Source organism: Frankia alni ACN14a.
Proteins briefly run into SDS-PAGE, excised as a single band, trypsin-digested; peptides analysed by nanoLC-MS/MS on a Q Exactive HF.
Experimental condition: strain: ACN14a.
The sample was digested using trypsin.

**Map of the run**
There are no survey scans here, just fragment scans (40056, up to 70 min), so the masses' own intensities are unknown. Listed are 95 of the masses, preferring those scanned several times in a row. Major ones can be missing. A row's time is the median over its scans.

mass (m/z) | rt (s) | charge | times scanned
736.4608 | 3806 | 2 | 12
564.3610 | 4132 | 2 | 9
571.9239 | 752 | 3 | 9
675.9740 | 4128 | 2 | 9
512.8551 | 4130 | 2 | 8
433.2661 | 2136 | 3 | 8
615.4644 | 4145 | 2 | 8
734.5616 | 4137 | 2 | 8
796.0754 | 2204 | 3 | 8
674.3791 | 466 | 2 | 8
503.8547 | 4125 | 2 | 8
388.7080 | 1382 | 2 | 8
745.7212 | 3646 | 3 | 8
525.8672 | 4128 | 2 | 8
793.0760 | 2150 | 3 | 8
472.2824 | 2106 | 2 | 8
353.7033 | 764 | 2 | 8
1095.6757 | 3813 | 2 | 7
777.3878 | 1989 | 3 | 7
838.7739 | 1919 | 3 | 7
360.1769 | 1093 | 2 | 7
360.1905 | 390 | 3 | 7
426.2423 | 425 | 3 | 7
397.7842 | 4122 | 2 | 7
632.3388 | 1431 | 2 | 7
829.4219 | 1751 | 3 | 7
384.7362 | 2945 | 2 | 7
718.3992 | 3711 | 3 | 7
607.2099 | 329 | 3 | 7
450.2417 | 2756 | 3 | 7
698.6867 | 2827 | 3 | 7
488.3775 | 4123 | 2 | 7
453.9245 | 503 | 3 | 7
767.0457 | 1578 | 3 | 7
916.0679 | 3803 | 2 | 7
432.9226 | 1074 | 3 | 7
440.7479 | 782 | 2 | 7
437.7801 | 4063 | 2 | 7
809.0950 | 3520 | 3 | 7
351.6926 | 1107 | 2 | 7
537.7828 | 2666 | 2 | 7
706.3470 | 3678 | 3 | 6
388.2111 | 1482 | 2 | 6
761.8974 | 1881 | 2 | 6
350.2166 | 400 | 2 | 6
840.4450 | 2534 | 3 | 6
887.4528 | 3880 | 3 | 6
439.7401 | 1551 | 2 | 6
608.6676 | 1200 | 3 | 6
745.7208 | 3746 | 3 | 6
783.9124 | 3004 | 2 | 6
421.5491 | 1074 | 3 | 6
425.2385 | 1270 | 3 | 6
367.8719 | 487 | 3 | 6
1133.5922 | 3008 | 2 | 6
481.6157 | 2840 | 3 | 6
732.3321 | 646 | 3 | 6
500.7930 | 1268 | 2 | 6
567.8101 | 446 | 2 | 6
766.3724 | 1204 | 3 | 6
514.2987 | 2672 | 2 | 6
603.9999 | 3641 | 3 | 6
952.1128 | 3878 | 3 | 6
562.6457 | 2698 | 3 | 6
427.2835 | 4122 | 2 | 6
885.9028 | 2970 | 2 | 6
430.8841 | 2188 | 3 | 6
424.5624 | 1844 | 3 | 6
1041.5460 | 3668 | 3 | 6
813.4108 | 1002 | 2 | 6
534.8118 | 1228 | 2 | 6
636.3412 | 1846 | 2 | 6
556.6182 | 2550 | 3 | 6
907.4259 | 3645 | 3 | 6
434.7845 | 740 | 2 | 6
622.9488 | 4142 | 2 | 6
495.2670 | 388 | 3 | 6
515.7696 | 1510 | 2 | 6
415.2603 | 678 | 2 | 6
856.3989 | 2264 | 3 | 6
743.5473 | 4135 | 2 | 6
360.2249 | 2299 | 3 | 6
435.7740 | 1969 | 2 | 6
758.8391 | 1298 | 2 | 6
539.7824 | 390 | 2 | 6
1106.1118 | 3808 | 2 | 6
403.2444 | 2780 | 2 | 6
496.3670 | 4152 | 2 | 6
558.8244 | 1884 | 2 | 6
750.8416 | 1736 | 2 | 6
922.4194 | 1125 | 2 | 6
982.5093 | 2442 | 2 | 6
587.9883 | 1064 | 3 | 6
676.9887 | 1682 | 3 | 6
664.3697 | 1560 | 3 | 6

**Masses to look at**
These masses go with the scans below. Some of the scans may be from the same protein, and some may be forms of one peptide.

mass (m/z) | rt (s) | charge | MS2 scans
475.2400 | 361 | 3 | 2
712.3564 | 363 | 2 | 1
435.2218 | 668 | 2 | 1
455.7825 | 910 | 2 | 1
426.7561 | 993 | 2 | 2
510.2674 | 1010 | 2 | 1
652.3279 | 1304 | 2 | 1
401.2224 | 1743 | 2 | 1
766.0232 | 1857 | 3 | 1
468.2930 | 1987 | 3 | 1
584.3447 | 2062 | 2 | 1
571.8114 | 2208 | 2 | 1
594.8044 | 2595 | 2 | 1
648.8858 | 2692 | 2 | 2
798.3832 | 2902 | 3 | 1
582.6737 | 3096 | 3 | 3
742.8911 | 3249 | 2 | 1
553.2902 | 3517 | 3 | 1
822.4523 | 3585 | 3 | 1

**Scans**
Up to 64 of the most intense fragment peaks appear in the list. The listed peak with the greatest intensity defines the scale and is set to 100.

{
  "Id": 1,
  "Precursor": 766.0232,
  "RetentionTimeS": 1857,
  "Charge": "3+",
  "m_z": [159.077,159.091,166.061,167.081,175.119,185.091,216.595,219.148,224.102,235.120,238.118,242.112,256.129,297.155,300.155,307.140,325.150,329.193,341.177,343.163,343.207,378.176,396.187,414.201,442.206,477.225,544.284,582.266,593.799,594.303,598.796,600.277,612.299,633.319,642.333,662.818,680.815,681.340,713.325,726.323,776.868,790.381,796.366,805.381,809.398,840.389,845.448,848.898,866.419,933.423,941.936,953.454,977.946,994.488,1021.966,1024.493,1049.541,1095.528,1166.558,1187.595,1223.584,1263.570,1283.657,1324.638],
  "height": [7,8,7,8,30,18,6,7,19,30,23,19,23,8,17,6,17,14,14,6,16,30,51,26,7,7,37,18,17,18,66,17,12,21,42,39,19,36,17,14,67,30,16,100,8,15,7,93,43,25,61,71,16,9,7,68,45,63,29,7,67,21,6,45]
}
Ion assignments: 175.119 = y1+ | 329.193 = y3+ | 544.284 = y6+ | 681.340 = y7+ | 341.177 = y7++ | 809.398 = y8+ | 866.419 = y9+ | 953.454 = y10+ | 477.225 = y10++ | 1024.493 = y11+ | 1095.528 = y12+ | 1166.558 = y13+ | 1223.584 = y14+ | 612.299 = y14++ | 1324.638 = y15+ | 662.818 = y15++ | 776.868 = y17++ | 805.381 = y18++ | 848.898 = y19++ | 941.936 = y20++ | 159.077 = b2+ | 256.129 = b3+ | 343.163 = b4+ | 414.201 = b5+ | 600.277 = b6+ | 796.366 = y18-H2O++ | 840.389 = y19-NH3++ | 933.423 = y20-NH3++ | 238.118 = b3-H2O+ | 325.150 = b4-H2O+ | 396.187 = b5-H2O+ | 582.266 = b6-H2O+ | 726.323 = b8-H2O+ | 167.081 = internal-PS-H2O | 185.091 = internal-PS | 224.102 = internal-GPS-H2O | 242.112 = internal-GPS | 442.206 = internal-PSAW | 159.091 = immonium W
ID: TGPSAWSGPMTGAAASGQHGGTGPR (confidence 99%)
Source protein: non-specific serine/threonine protein kinase (FRAAL1191, Q0RRG6)

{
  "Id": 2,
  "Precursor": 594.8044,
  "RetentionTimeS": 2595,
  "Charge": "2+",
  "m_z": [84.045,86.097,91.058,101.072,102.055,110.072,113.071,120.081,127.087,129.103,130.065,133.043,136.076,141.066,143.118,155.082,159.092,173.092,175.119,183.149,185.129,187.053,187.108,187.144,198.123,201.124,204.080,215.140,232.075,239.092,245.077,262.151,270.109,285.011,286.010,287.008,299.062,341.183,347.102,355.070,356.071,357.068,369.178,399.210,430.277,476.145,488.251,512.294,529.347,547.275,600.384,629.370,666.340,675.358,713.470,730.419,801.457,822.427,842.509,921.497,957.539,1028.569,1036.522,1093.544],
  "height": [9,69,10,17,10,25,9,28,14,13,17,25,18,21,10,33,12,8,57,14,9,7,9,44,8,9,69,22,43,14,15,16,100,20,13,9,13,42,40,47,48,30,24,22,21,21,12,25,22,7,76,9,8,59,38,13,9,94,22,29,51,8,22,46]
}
Ion assignments: 175.119 = y1+ | 430.277 = y4+ | 529.347 = y5+ | 600.384 = y6+ | 713.470 = y7+ | 842.509 = y8+ | 957.539 = y9+ | 1028.569 = y10+ | 232.075 = b2+ | 347.102 = b3+ | 476.145 = b4+ | 133.043 = a1+ | 204.080 = a2+ | 84.045 = immonium E-H2O | 86.097 = immonium L/I | 102.055 = immonium E
ID: C[Carbamidomethyl]ADEIAVALAR (confidence 99%)
Source protein: UDP-N-acetylmuramoylalanine--D-glutamate ligase (murD, Q0RNP3)

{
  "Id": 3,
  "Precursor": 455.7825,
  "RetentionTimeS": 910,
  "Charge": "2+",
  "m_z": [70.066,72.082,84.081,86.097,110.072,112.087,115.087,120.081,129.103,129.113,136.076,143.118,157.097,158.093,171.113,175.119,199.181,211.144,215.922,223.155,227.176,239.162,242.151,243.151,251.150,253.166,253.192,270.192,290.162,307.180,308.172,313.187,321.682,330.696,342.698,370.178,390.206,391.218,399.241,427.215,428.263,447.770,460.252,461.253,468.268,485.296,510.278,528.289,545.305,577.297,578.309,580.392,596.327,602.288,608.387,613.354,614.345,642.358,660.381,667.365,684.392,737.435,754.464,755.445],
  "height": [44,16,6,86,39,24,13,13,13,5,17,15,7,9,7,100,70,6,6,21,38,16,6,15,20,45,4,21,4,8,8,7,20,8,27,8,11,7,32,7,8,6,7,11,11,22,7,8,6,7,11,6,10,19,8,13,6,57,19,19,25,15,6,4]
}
Ion assignments: 175.119 = y1+ | 485.296 = y4+ | 243.151 = y4++ | 613.354 = y6+ | 307.180 = y6++ | 684.392 = y7+ | 342.698 = y7++ | 399.241 = y8++ | 227.176 = b2+ | 158.093 = y1-NH3+ | 468.268 = y4-NH3+ | 596.327 = y6-NH3+ | 667.365 = y7-NH3+ | 199.181 = a2+ | 242.151 = internal-LAG | 313.187 = internal-LAGA | 70.066 = immonium P | 86.097 = immonium L/I | 112.087 = immonium R-NH3 | 129.113 = immonium R
ID: LLAGAPGRR (confidence 99%)
Source protein: UDP-N-acetylmuramoylalanine--D-glutamate ligase (murD, Q0RNP3)
Apparently also in the isolation window: LRPQIER (2+, m/z 456.27): 270.192 = b2+ | 545.305 = y4+ | 608.387 = b5+ | 642.358 = y5+ | 737.435 = b6+

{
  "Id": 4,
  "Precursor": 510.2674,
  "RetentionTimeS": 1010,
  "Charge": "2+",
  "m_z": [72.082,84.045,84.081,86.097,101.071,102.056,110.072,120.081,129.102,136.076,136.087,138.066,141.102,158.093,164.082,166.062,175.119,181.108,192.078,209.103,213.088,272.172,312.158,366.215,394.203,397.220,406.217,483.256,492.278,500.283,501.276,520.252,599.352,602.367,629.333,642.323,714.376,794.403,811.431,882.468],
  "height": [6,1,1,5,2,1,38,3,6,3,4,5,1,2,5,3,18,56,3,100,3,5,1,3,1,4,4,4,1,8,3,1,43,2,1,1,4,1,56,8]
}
Ion assignments: 175.119 = y1+ | 500.283 = y4+ | 599.352 = y5+ | 714.376 = y6+ | 811.431 = y7+ | 406.217 = y7++ | 882.468 = y8+ | 209.103 = b2+ | 520.252 = b5+ | 158.093 = y1-NH3+ | 483.256 = y4-NH3+ | 794.403 = y7-NH3+ | 181.108 = a2+ | 213.088 = internal-PD | 312.158 = internal-PDV | 72.082 = immonium V | 84.045 = immonium E-H2O | 102.056 = immonium E | 110.072 = immonium H
ID: HAPDVPVER (confidence 99%)
Source protein: UDP-N-acetylmuramoylalanine--D-glutamate ligase (murD, Q0RNP3)

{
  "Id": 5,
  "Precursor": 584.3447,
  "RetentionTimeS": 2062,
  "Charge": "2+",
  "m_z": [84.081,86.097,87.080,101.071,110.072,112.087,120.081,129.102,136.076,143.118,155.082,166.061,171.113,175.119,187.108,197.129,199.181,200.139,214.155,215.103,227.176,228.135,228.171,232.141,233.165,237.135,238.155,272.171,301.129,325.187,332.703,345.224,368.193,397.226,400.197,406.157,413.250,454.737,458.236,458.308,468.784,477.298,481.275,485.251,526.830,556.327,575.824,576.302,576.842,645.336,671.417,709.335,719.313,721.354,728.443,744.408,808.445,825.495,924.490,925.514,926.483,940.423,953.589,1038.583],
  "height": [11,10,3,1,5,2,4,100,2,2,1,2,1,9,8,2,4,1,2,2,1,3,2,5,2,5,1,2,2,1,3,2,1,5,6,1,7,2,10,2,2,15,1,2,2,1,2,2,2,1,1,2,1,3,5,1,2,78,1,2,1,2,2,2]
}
Ion assignments: 175.119 = y1+ | 232.141 = y2+ | 345.224 = y3+ | 458.308 = y4+ | 671.417 = y6+ | 728.443 = y7+ | 825.495 = y8+ | 413.250 = y8++ | 953.589 = y9+ | 477.298 = y9++ | 526.830 = y10++ | 215.103 = b2+ | 468.784 = b9++ | 325.187 = b3-H2O+ | 187.108 = a2+ | 143.118 = internal-LG-CO | 155.082 = internal-PG | 171.113 = internal-LG | 199.181 = internal-LL-CO | 227.176 = internal-LL | 228.171 = internal-VK | 368.193 = internal-PGNV | 481.275 = internal-PGNVL | 84.081 = immonium K-NH3 | 86.097 = immonium L/I | 112.087 = immonium R-NH3
ID: DVKPGNVLLGR (confidence 99%)
Source protein: non-specific serine/threonine protein kinase (FRAAL1191, Q0RRG6)

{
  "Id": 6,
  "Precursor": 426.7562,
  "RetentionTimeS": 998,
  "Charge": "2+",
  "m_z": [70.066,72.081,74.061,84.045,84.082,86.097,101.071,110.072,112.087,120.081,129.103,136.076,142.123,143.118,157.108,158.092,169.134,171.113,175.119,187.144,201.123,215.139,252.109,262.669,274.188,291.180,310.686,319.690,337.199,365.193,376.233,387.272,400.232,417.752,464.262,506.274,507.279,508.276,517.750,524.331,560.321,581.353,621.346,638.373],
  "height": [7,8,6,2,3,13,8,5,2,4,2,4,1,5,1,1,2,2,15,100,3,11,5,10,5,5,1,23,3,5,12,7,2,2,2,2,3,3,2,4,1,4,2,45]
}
Ion assignments: 175.119 = y1+ | 274.188 = y2+ | 387.272 = y3+ | 524.331 = y4+ | 262.669 = y4++ | 581.353 = y5+ | 291.180 = y5++ | 638.373 = y6+ | 319.690 = y6++ | 376.233 = y7++ | 215.139 = b2+ | 157.108 = y1-H2O+ | 158.092 = y1-NH3+ | 621.346 = y6-NH3+ | 74.061 = a1+ | 187.144 = a2+ | 417.752 = parent-H2O++ | 143.118 = internal-LG-CO | 171.113 = internal-LG | 252.109 = internal-GGH | 365.193 = internal-LGGH | 72.081 = immonium V | 86.097 = immonium L/I | 110.072 = immonium H | 112.087 = immonium R-NH3
ID: TLGGHIVR (confidence 99%)
Source protein: 3-(3-hydroxy-phenyl)propionate hydroxylase, FAD/NAD(P)-binding (FRAAL2325, Q0RNB5)

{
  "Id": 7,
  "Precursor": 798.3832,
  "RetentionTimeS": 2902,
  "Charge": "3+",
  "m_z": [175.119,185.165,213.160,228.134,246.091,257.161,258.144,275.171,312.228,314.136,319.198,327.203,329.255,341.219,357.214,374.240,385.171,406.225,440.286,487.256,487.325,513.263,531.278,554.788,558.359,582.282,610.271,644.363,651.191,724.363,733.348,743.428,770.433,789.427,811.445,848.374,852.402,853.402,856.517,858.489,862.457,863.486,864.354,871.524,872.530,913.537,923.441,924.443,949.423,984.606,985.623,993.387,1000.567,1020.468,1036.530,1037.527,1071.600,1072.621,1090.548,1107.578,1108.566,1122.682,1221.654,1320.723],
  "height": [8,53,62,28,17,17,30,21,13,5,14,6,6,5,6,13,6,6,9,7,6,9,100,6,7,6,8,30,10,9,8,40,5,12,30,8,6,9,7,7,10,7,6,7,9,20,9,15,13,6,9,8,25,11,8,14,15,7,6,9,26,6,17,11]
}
Ion assignments: no ion series assigned
ID: unknown
A peptide near this m/z would explain some peaks: MNLNHLEAIALVQK (2+, m/z 797.44): 246.091 = b2+ | 275.171 = y2+ | 374.240 = y3+ | 487.325 = y4+ | 558.359 = y5+ | 852.402 = b7+ | 871.524 = y8+ | 923.441 = b8+ | 984.606 = y9+ | 1036.530 = b9+

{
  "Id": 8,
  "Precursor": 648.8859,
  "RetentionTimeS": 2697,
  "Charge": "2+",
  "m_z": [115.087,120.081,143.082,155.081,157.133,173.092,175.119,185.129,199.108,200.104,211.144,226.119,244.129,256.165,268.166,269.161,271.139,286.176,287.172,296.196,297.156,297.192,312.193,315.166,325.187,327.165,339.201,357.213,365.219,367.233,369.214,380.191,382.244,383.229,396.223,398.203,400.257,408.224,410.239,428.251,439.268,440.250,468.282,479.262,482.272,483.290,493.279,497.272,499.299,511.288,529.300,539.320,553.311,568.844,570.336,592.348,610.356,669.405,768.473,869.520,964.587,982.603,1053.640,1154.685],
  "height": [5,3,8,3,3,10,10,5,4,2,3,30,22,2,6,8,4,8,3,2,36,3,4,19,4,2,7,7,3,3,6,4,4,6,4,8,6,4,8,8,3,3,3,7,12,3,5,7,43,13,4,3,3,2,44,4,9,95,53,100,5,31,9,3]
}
Ion assignments: 175.119 = y1+ | 499.299 = y5+ | 570.336 = y6+ | 669.405 = y7+ | 768.473 = y8+ | 869.520 = y9+ | 982.603 = y10+ | 1053.640 = y11+ | 1154.685 = y12+ | 143.082 = b2+ | 244.129 = b3+ | 315.166 = b4+ | 428.251 = b5+ | 529.300 = b6+ | 482.272 = y5-NH3+ | 553.311 = y6-NH3+ | 964.587 = y10-H2O+ | 483.290 = y10-NH3++ | 568.844 = y12-H2O++ | 226.119 = b3-H2O+ | 297.156 = b4-H2O+ | 410.239 = b5-H2O+ | 511.288 = b6-H2O+ | 610.356 = b7-H2O+ | 115.087 = a2+ | 287.172 = a4+ | 400.257 = a5+ | 155.081 = internal-PG | 157.133 = internal-AL-CO | 173.092 = internal-AT | 185.129 = internal-AL | 268.166 = internal-VAP | 286.176 = internal-TAL | 325.187 = internal-VAPG | 357.213 = internal-ATAL | 367.233 = internal-VVAP
ID: AATALTVVAPGGLR (confidence 99%)
Source protein: 3-(3-hydroxy-phenyl)propionate hydroxylase, FAD/NAD(P)-binding (FRAAL2325, Q0RNB5)

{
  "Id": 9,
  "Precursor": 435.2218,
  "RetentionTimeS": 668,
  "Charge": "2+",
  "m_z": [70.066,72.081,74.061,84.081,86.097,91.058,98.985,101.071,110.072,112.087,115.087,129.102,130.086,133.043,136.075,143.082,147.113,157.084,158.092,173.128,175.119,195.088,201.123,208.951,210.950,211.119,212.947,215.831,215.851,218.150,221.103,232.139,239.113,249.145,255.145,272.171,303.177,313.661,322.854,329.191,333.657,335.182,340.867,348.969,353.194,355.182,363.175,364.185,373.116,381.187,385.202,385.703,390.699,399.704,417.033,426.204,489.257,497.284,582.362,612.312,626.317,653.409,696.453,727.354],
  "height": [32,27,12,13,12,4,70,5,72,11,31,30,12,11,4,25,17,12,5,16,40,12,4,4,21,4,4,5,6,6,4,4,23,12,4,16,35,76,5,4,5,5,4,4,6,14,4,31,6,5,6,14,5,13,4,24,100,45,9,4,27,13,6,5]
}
Ion assignments: 175.119 = y1+ | 232.139 = y2+ | 303.177 = y3+ | 489.257 = y4+ | 626.317 = y5+ | 313.661 = y5++ | 364.185 = y6++ | 399.704 = y7++ | 143.082 = b2+ | 381.187 = b4+ | 158.092 = y1-NH3+ | 355.182 = y6-H2O++ | 390.699 = y7-H2O++ | 363.175 = b4-H2O+ | 115.087 = a2+ | 353.194 = a4+ | 211.119 = internal-TH-CO | 221.103 = internal-TH-H2O | 239.113 = internal-TH | 74.061 = immonium T | 110.072 = immonium H | 112.087 = immonium R-NH3
ID: AATHWAGR (confidence 99%)
Source protein: DJ-1/PfpI domain-containing protein (FRAAL5358, Q0REW3)

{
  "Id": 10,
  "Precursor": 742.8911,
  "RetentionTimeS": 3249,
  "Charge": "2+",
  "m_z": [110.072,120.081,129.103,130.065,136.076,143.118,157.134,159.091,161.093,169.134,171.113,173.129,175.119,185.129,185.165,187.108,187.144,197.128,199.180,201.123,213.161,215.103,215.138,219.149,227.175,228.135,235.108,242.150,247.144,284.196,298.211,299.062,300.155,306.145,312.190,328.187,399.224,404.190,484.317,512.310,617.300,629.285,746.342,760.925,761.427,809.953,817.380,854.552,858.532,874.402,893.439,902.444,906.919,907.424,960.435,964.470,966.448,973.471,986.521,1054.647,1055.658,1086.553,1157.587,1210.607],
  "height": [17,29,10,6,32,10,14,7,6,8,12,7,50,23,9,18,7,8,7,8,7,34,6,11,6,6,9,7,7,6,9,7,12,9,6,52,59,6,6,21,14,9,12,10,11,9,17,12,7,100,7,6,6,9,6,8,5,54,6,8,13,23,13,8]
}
Ion assignments: 175.119 = y1+ | 404.190 = y3+ | 617.300 = y5+ | 746.342 = y6+ | 817.380 = y7+ | 874.402 = y8+ | 973.471 = y9+ | 1086.553 = y10+ | 1157.587 = y11+ | 215.103 = b2+ | 328.187 = b3+ | 399.224 = b4+ | 512.310 = b5+ | 187.108 = a2+ | 484.317 = a5+ | 157.134 = internal-LA-CO | 185.129 = internal-LA | 185.165 = internal-VL-CO | 213.161 = internal-VL | 228.135 = internal-VGA | 284.196 = internal-VLA | 298.211 = internal-LAL
ID: DVLALVGAENVNDR (confidence 99%)
Source protein: DJ-1/PfpI domain-containing protein (FRAAL5358, Q0REW3)

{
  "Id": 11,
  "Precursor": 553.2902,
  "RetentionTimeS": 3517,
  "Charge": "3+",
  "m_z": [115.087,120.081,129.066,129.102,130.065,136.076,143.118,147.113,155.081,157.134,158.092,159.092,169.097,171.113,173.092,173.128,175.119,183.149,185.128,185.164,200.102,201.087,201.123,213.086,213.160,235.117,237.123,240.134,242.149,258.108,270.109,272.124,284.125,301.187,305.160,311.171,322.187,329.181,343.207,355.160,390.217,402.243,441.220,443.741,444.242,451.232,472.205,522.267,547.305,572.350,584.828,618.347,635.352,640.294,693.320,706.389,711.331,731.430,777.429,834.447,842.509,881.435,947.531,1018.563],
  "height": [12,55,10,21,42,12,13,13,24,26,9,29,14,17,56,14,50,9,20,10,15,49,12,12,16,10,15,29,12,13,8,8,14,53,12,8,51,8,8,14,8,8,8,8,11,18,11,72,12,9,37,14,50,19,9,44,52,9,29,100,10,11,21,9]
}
Ion assignments: 175.119 = y1+ | 322.187 = y2+ | 451.232 = y3+ | 522.267 = y4+ | 635.352 = y5+ | 706.389 = y6+ | 777.429 = y7+ | 834.447 = y8+ | 947.531 = y9+ | 1018.563 = y10+ | 201.087 = b2+ | 258.108 = b3+ | 472.205 = b5+ | 640.294 = b7+ | 711.331 = b8+ | 881.435 = b10+ | 158.092 = y1-NH3+ | 305.160 = y2-NH3+ | 584.828 = y12-H2O++ | 693.320 = b8-H2O+ | 173.092 = a2+ | 129.066 = internal-GA | 143.118 = internal-IG-CO | 157.134 = internal-AI-CO | 169.097 = internal-PA | 171.113 = internal-IG | 185.128 = internal-AI | 200.102 = internal-GAA | 213.086 = internal-DP | 240.134 = internal-PAA | 242.149 = internal-AIG | 272.124 = internal-GVD | 284.125 = internal-DPA | 355.160 = internal-DPAA | 120.081 = immonium F
ID: AEGVDPAAIGAALAEFR (confidence 99%)
Source protein: UDP-N-acetylmuramoylalanine--D-glutamate ligase (murD, Q0RNP3)

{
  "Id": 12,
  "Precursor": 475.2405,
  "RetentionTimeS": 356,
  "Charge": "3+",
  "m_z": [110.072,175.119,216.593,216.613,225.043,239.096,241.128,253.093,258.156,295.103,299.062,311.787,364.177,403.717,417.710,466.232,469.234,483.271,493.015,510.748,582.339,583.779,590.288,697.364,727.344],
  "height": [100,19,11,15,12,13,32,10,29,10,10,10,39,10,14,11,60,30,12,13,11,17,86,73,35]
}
Ion assignments: 175.119 = y1+ | 590.288 = y5+ | 727.344 = y6+ | 364.177 = y6++ | 583.779 = y10++ | 258.156 = b2+ | 483.271 = b4+ | 582.339 = b5+ | 697.364 = b6+ | 417.710 = b7++ | 510.748 = b9++ | 241.128 = b2-NH3+ | 466.232 = b4-NH3+ | 469.234 = parent-H2O+++ | 253.093 = internal-DH | 110.072 = immonium H
ID: TRPQVDHDAQTR (confidence 99%)
Source protein: non-specific serine/threonine protein kinase (FRAAL1191, Q0RRG6)

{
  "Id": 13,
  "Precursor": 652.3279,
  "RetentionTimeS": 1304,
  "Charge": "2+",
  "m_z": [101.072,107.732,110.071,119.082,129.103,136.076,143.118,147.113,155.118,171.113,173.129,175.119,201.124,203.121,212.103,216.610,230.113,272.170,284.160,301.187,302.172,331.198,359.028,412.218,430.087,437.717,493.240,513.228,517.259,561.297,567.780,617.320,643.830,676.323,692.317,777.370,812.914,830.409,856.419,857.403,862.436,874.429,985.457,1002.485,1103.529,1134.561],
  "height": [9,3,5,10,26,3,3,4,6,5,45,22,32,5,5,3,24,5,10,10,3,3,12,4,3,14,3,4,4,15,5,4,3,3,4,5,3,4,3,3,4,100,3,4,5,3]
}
Ion assignments: 175.119 = y1+ | 272.170 = y2+ | 561.297 = y5+ | 676.323 = y6+ | 777.370 = y7+ | 874.429 = y8+ | 437.717 = y8++ | 1002.485 = y9+ | 1103.529 = y10+ | 201.124 = b2+ | 302.172 = b3+ | 856.419 = y8-H2O+ | 857.403 = y8-NH3+ | 985.457 = y9-NH3+ | 493.240 = y9-NH3++ | 284.160 = b3-H2O+ | 412.218 = b4-H2O+ | 173.129 = a2+ | 212.103 = internal-TQ-H2O | 230.113 = internal-TQ | 101.072 = immonium Q
ID: SLTQPTDTSTPR (confidence 99%)
Source protein: GntR-family transcriptional regulator (FRAAL4495, Q0RH94)

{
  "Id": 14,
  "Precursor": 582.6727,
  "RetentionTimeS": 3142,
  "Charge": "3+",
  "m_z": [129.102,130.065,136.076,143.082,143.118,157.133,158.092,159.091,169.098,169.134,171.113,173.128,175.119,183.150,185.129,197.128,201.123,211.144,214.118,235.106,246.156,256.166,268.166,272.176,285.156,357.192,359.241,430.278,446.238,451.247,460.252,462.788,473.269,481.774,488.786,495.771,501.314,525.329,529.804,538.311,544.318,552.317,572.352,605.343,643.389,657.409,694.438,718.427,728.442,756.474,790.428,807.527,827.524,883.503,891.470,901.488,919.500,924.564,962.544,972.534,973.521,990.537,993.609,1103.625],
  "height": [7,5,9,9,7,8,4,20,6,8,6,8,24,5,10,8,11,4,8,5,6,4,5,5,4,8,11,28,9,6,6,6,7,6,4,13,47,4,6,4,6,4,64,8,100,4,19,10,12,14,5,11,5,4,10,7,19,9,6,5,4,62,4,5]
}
Ion assignments: 175.119 = y1+ | 246.156 = y2+ | 359.241 = y3+ | 430.278 = y4+ | 501.314 = y5+ | 572.352 = y6+ | 643.389 = y7+ | 756.474 = y8+ | 201.123 = b2+ | 605.343 = b6+ | 718.427 = b7+ | 919.500 = b9+ | 460.252 = b9++ | 990.537 = b10+ | 495.771 = b10++ | 1103.625 = b11+ | 552.317 = b11++ | 158.092 = y1-NH3+ | 901.488 = b9-H2O+ | 451.247 = b9-H2O++ | 972.534 = b10-H2O+ | 173.128 = a2+ | 962.544 = a10+ | 143.082 = internal-AA | 157.133 = internal-AL-CO | 185.129 = internal-AL | 214.118 = internal-AAA | 256.166 = internal-ALA | 285.156 = internal-AAAA
ID: VTGPHLISNALAAAALAR (confidence 99%)
Source protein: UDP-N-acetylmuramoylalanine--D-glutamate ligase (murD, Q0RNP3)

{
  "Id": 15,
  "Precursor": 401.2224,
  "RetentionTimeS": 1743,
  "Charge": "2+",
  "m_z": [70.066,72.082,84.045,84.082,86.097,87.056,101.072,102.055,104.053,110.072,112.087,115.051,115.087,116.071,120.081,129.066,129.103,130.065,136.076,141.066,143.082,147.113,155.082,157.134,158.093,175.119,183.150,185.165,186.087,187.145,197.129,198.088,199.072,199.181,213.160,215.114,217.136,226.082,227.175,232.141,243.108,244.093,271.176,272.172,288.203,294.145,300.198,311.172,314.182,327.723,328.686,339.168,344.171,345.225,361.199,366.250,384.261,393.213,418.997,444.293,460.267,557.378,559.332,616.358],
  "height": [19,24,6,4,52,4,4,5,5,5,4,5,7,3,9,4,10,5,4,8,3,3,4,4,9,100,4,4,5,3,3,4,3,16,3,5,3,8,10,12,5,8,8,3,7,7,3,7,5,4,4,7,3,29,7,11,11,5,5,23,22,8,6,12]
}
Ion assignments: 175.119 = y1+ | 361.199 = y2+ | 460.267 = y3+ | 559.332 = y4+ | 616.358 = y5+ | 115.051 = b2+ | 186.087 = b3+ | 243.108 = b4+ | 344.171 = y2-NH3+ | 87.056 = a2+ | 158.093 = a3+ | 215.114 = a4+ | 72.082 = immonium V | 112.087 = immonium R-NH3
ID: GGAGVVWR (confidence 99%)
Source protein: non-specific serine/threonine protein kinase (FRAAL1191, Q0RRG6)

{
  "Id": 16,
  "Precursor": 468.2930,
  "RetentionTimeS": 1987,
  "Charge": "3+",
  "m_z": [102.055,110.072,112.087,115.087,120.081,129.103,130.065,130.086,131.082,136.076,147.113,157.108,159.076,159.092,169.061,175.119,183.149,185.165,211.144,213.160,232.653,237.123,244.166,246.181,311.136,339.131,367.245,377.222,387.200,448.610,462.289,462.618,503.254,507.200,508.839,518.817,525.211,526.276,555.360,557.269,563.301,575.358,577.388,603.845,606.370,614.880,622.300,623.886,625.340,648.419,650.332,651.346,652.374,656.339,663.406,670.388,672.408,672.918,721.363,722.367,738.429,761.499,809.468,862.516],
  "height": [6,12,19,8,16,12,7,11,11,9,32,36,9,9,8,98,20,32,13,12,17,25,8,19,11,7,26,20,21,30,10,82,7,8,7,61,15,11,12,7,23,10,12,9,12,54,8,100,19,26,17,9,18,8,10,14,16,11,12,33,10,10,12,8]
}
Ion assignments: 175.119 = y1+ | 387.200 = y3+ | 518.817 = y9++ | 575.358 = y10++ | 623.886 = y11++ | 367.245 = b3+ | 232.653 = b4++ | 577.388 = b5+ | 648.419 = b6+ | 761.499 = b7+ | 508.839 = b9++ | 614.880 = b11++ | 157.108 = y1-H2O+ | 526.276 = y4-NH3+ | 625.340 = y5-NH3+ | 738.429 = y6-NH3+ | 809.468 = y7-NH3+ | 606.370 = b11-NH3++ | 462.289 = parent-H2O+++ | 462.618 = parent-NH3+++ | 183.149 = internal-PL-CO | 185.165 = internal-LV-CO | 211.144 = internal-PL | 213.160 = internal-LV | 112.087 = immonium R-NH3
ID: RPLPIALVRPDR (confidence 99%)
Source protein: 3-(3-hydroxy-phenyl)propionate hydroxylase, FAD/NAD(P)-binding (FRAAL2325, Q0RNB5)

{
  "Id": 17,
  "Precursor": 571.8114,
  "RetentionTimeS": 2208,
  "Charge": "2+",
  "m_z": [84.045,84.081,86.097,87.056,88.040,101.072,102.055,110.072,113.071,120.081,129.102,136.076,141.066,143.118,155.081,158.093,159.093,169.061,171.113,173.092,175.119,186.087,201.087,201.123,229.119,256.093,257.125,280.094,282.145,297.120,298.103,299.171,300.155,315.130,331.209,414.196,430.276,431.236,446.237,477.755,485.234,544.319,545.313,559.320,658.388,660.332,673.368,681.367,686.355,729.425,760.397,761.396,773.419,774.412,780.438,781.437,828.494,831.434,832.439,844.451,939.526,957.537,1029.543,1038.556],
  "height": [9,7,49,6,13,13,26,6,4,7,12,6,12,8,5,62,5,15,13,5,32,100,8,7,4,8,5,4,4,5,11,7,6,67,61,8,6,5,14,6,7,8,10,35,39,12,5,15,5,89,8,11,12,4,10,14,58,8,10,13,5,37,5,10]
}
Ion assignments: 175.119 = y1+ | 331.209 = y3+ | 446.237 = y4+ | 559.320 = y5+ | 658.388 = y6+ | 729.425 = y7+ | 828.494 = y8+ | 957.537 = y9+ | 186.087 = b2+ | 315.130 = b3+ | 414.196 = b4+ | 485.234 = b5+ | 939.526 = y9-H2O+ | 169.061 = b2-NH3+ | 297.120 = b3-H2O+ | 298.103 = b3-NH3+ | 87.056 = a1+ | 158.093 = a2+ | 173.092 = internal-AE-CO | 201.087 = internal-AE | 201.123 = internal-EV-CO | 229.119 = internal-EV | 282.145 = internal-AEV-H2O | 300.155 = internal-AEV | 84.045 = immonium E-H2O | 86.097 = immonium L/I | 88.040 = immonium D | 102.055 = immonium E
ID: NAEVAVIDGVR (confidence 99%)
Source protein: UDP-N-acetylmuramoylalanine--D-glutamate ligase (murD, Q0RNP3)
Apparently also in the isolation window: IGGRPAEVVASELQQR (3+, m/z 570.65): 171.113 = b2+ | 431.236 = y3+ | 544.319 = y4+ | 673.368 = y5+ | 681.367 = b7+ | 760.397 = y6+ | 780.438 = b8+ | 831.434 = y7+

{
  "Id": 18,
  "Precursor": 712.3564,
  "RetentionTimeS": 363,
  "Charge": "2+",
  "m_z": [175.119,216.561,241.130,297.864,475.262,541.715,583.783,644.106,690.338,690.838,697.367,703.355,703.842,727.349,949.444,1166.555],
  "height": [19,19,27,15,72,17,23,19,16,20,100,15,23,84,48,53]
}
The same neutral mass as scan 12, at another charge and at about the same time. Recurring here: scan 12's b6+, y1+, y6+ and y10++.
Ion assignments: 175.119 = y1+ | 475.262 = y4+ | 727.349 = y6+ | 1166.555 = y10+ | 583.783 = y10++ | 697.367 = b6+ | 949.444 = b8+ | 241.130 = b2-NH3+ | 703.355 = parent-H2O++ | 703.842 = parent-NH3++
ID: TRPQVDHDAQTR (confidence 90%)
Source protein: non-specific serine/threonine protein kinase (FRAAL1191, Q0RRG6)

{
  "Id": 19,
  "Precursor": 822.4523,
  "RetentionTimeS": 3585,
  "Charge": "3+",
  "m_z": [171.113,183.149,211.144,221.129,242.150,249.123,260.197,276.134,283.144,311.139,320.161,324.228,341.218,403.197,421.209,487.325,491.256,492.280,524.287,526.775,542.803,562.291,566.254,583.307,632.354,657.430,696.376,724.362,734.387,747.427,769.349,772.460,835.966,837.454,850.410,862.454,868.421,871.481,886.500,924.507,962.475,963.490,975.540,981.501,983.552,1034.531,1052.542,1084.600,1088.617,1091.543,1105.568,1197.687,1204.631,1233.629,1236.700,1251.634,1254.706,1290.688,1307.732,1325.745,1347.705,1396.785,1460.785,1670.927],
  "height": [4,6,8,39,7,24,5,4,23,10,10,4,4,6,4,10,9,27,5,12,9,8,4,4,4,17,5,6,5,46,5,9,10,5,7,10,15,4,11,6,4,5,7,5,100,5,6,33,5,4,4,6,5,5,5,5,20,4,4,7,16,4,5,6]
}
Ion assignments: 747.427 = y7+ | 862.454 = y8+ | 975.540 = y9+ | 1088.617 = y10+ | 1290.688 = y12+ | 1347.705 = y13+ | 1460.785 = y14+ | 1670.927 = y16+ | 835.966 = y16++ | 871.481 = y17++ | 311.139 = b2+ | 283.144 = a2+ | 242.150 = internal-AGL | 276.134 = internal-FAG | 324.228 = internal-PLL | 341.218 = internal-AGLV | 583.307 = internal-PLLGSD
ID: YFAGLVAAPLLGSDLLDPAGHLRP isolated at M+2 (confidence 90%)
Source protein: 3-(3-hydroxy-phenyl)propionate hydroxylase, FAD/NAD(P)-binding (FRAAL2325, Q0RNB5)

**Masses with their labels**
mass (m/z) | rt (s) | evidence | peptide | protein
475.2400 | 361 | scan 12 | TRPQVDHDAQTR | non-specific serine/threonine protein kinase (Q0RRG6)
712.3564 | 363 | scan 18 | TRPQVDHDAQTR | non-specific serine/threonine protein kinase (Q0RRG6)
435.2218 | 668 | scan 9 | AATHWAGR | DJ-1/PfpI domain-containing protein (Q0REW3)
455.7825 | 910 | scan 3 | LLAGAPGRR | murD
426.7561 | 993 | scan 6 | TLGGHIVR | 3-(3-hydroxy-phenyl)propionate hydroxylase, FAD/NAD(P)-binding (Q0RNB5)
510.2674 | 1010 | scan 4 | HAPDVPVER | murD
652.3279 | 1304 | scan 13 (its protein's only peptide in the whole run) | SLTQPTDTSTPR | GntR-family transcriptional regulator (Q0RH94) (rests on one peptide)
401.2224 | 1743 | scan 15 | GGAGVVWR | non-specific serine/threonine protein kinase (Q0RRG6)
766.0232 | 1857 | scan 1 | TGPSAWSGPMTGAAASGQHGGTGPR | non-specific serine/threonine protein kinase (Q0RRG6)
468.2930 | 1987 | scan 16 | RPLPIALVRPDR | 3-(3-hydroxy-phenyl)propionate hydroxylase, FAD/NAD(P)-binding (Q0RNB5)
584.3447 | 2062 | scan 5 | DVKPGNVLLGR | non-specific serine/threonine protein kinase (Q0RRG6)
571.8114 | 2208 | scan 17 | NAEVAVIDGVR | murD
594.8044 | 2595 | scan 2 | C[Carbamidomethyl]ADEIAVALAR | murD
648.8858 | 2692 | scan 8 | AATALTVVAPGGLR | 3-(3-hydroxy-phenyl)propionate hydroxylase, FAD/NAD(P)-binding (Q0RNB5)
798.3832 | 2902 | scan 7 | unlabelled | -
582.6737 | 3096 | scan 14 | VTGPHLISNALAAAALAR | murD
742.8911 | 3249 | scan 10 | DVLALVGAENVNDR | DJ-1/PfpI domain-containing protein (Q0REW3)
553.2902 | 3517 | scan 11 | AEGVDPAAIGAALAEFR | murD
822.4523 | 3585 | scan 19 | YFAGLVAAPLLGSDLLDPAGHLRP isolated at M+2 | 3-(3-hydroxy-phenyl)propionate hydroxylase, FAD/NAD(P)-binding (Q0RNB5)

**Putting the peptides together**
- Scans 1, 5, 12, 15 and 18: 4 peptides of non-specific serine/threonine protein kinase (FRAAL1191, Q0RRG6). These scans cover residues 33-40, 151-161, 342-366 and 430-441 of its 674 residues.
- Scans 2, 3, 4, 11, 14 and 17: 6 peptides of UDP-N-acetylmuramoylalanine--D-glutamate ligase (murD, Q0RNP3). These scans cover residues 236-244, 284-318, 324-334 and 390-409 of its 461 residues.
- Scans 6, 8, 16 and 19: 4 peptides of 3-(3-hydroxy-phenyl)propionate hydroxylase, FAD/NAD(P)-binding (FRAAL2325, Q0RNB5). These scans cover residues 451-458, 492-505 and 530-565 of its 565 residues.
- Scans 9 and 10: 2 peptides of DJ-1/PfpI domain-containing protein (FRAAL5358, Q0REW3). These scans cover residues 125-146 of its 243 residues.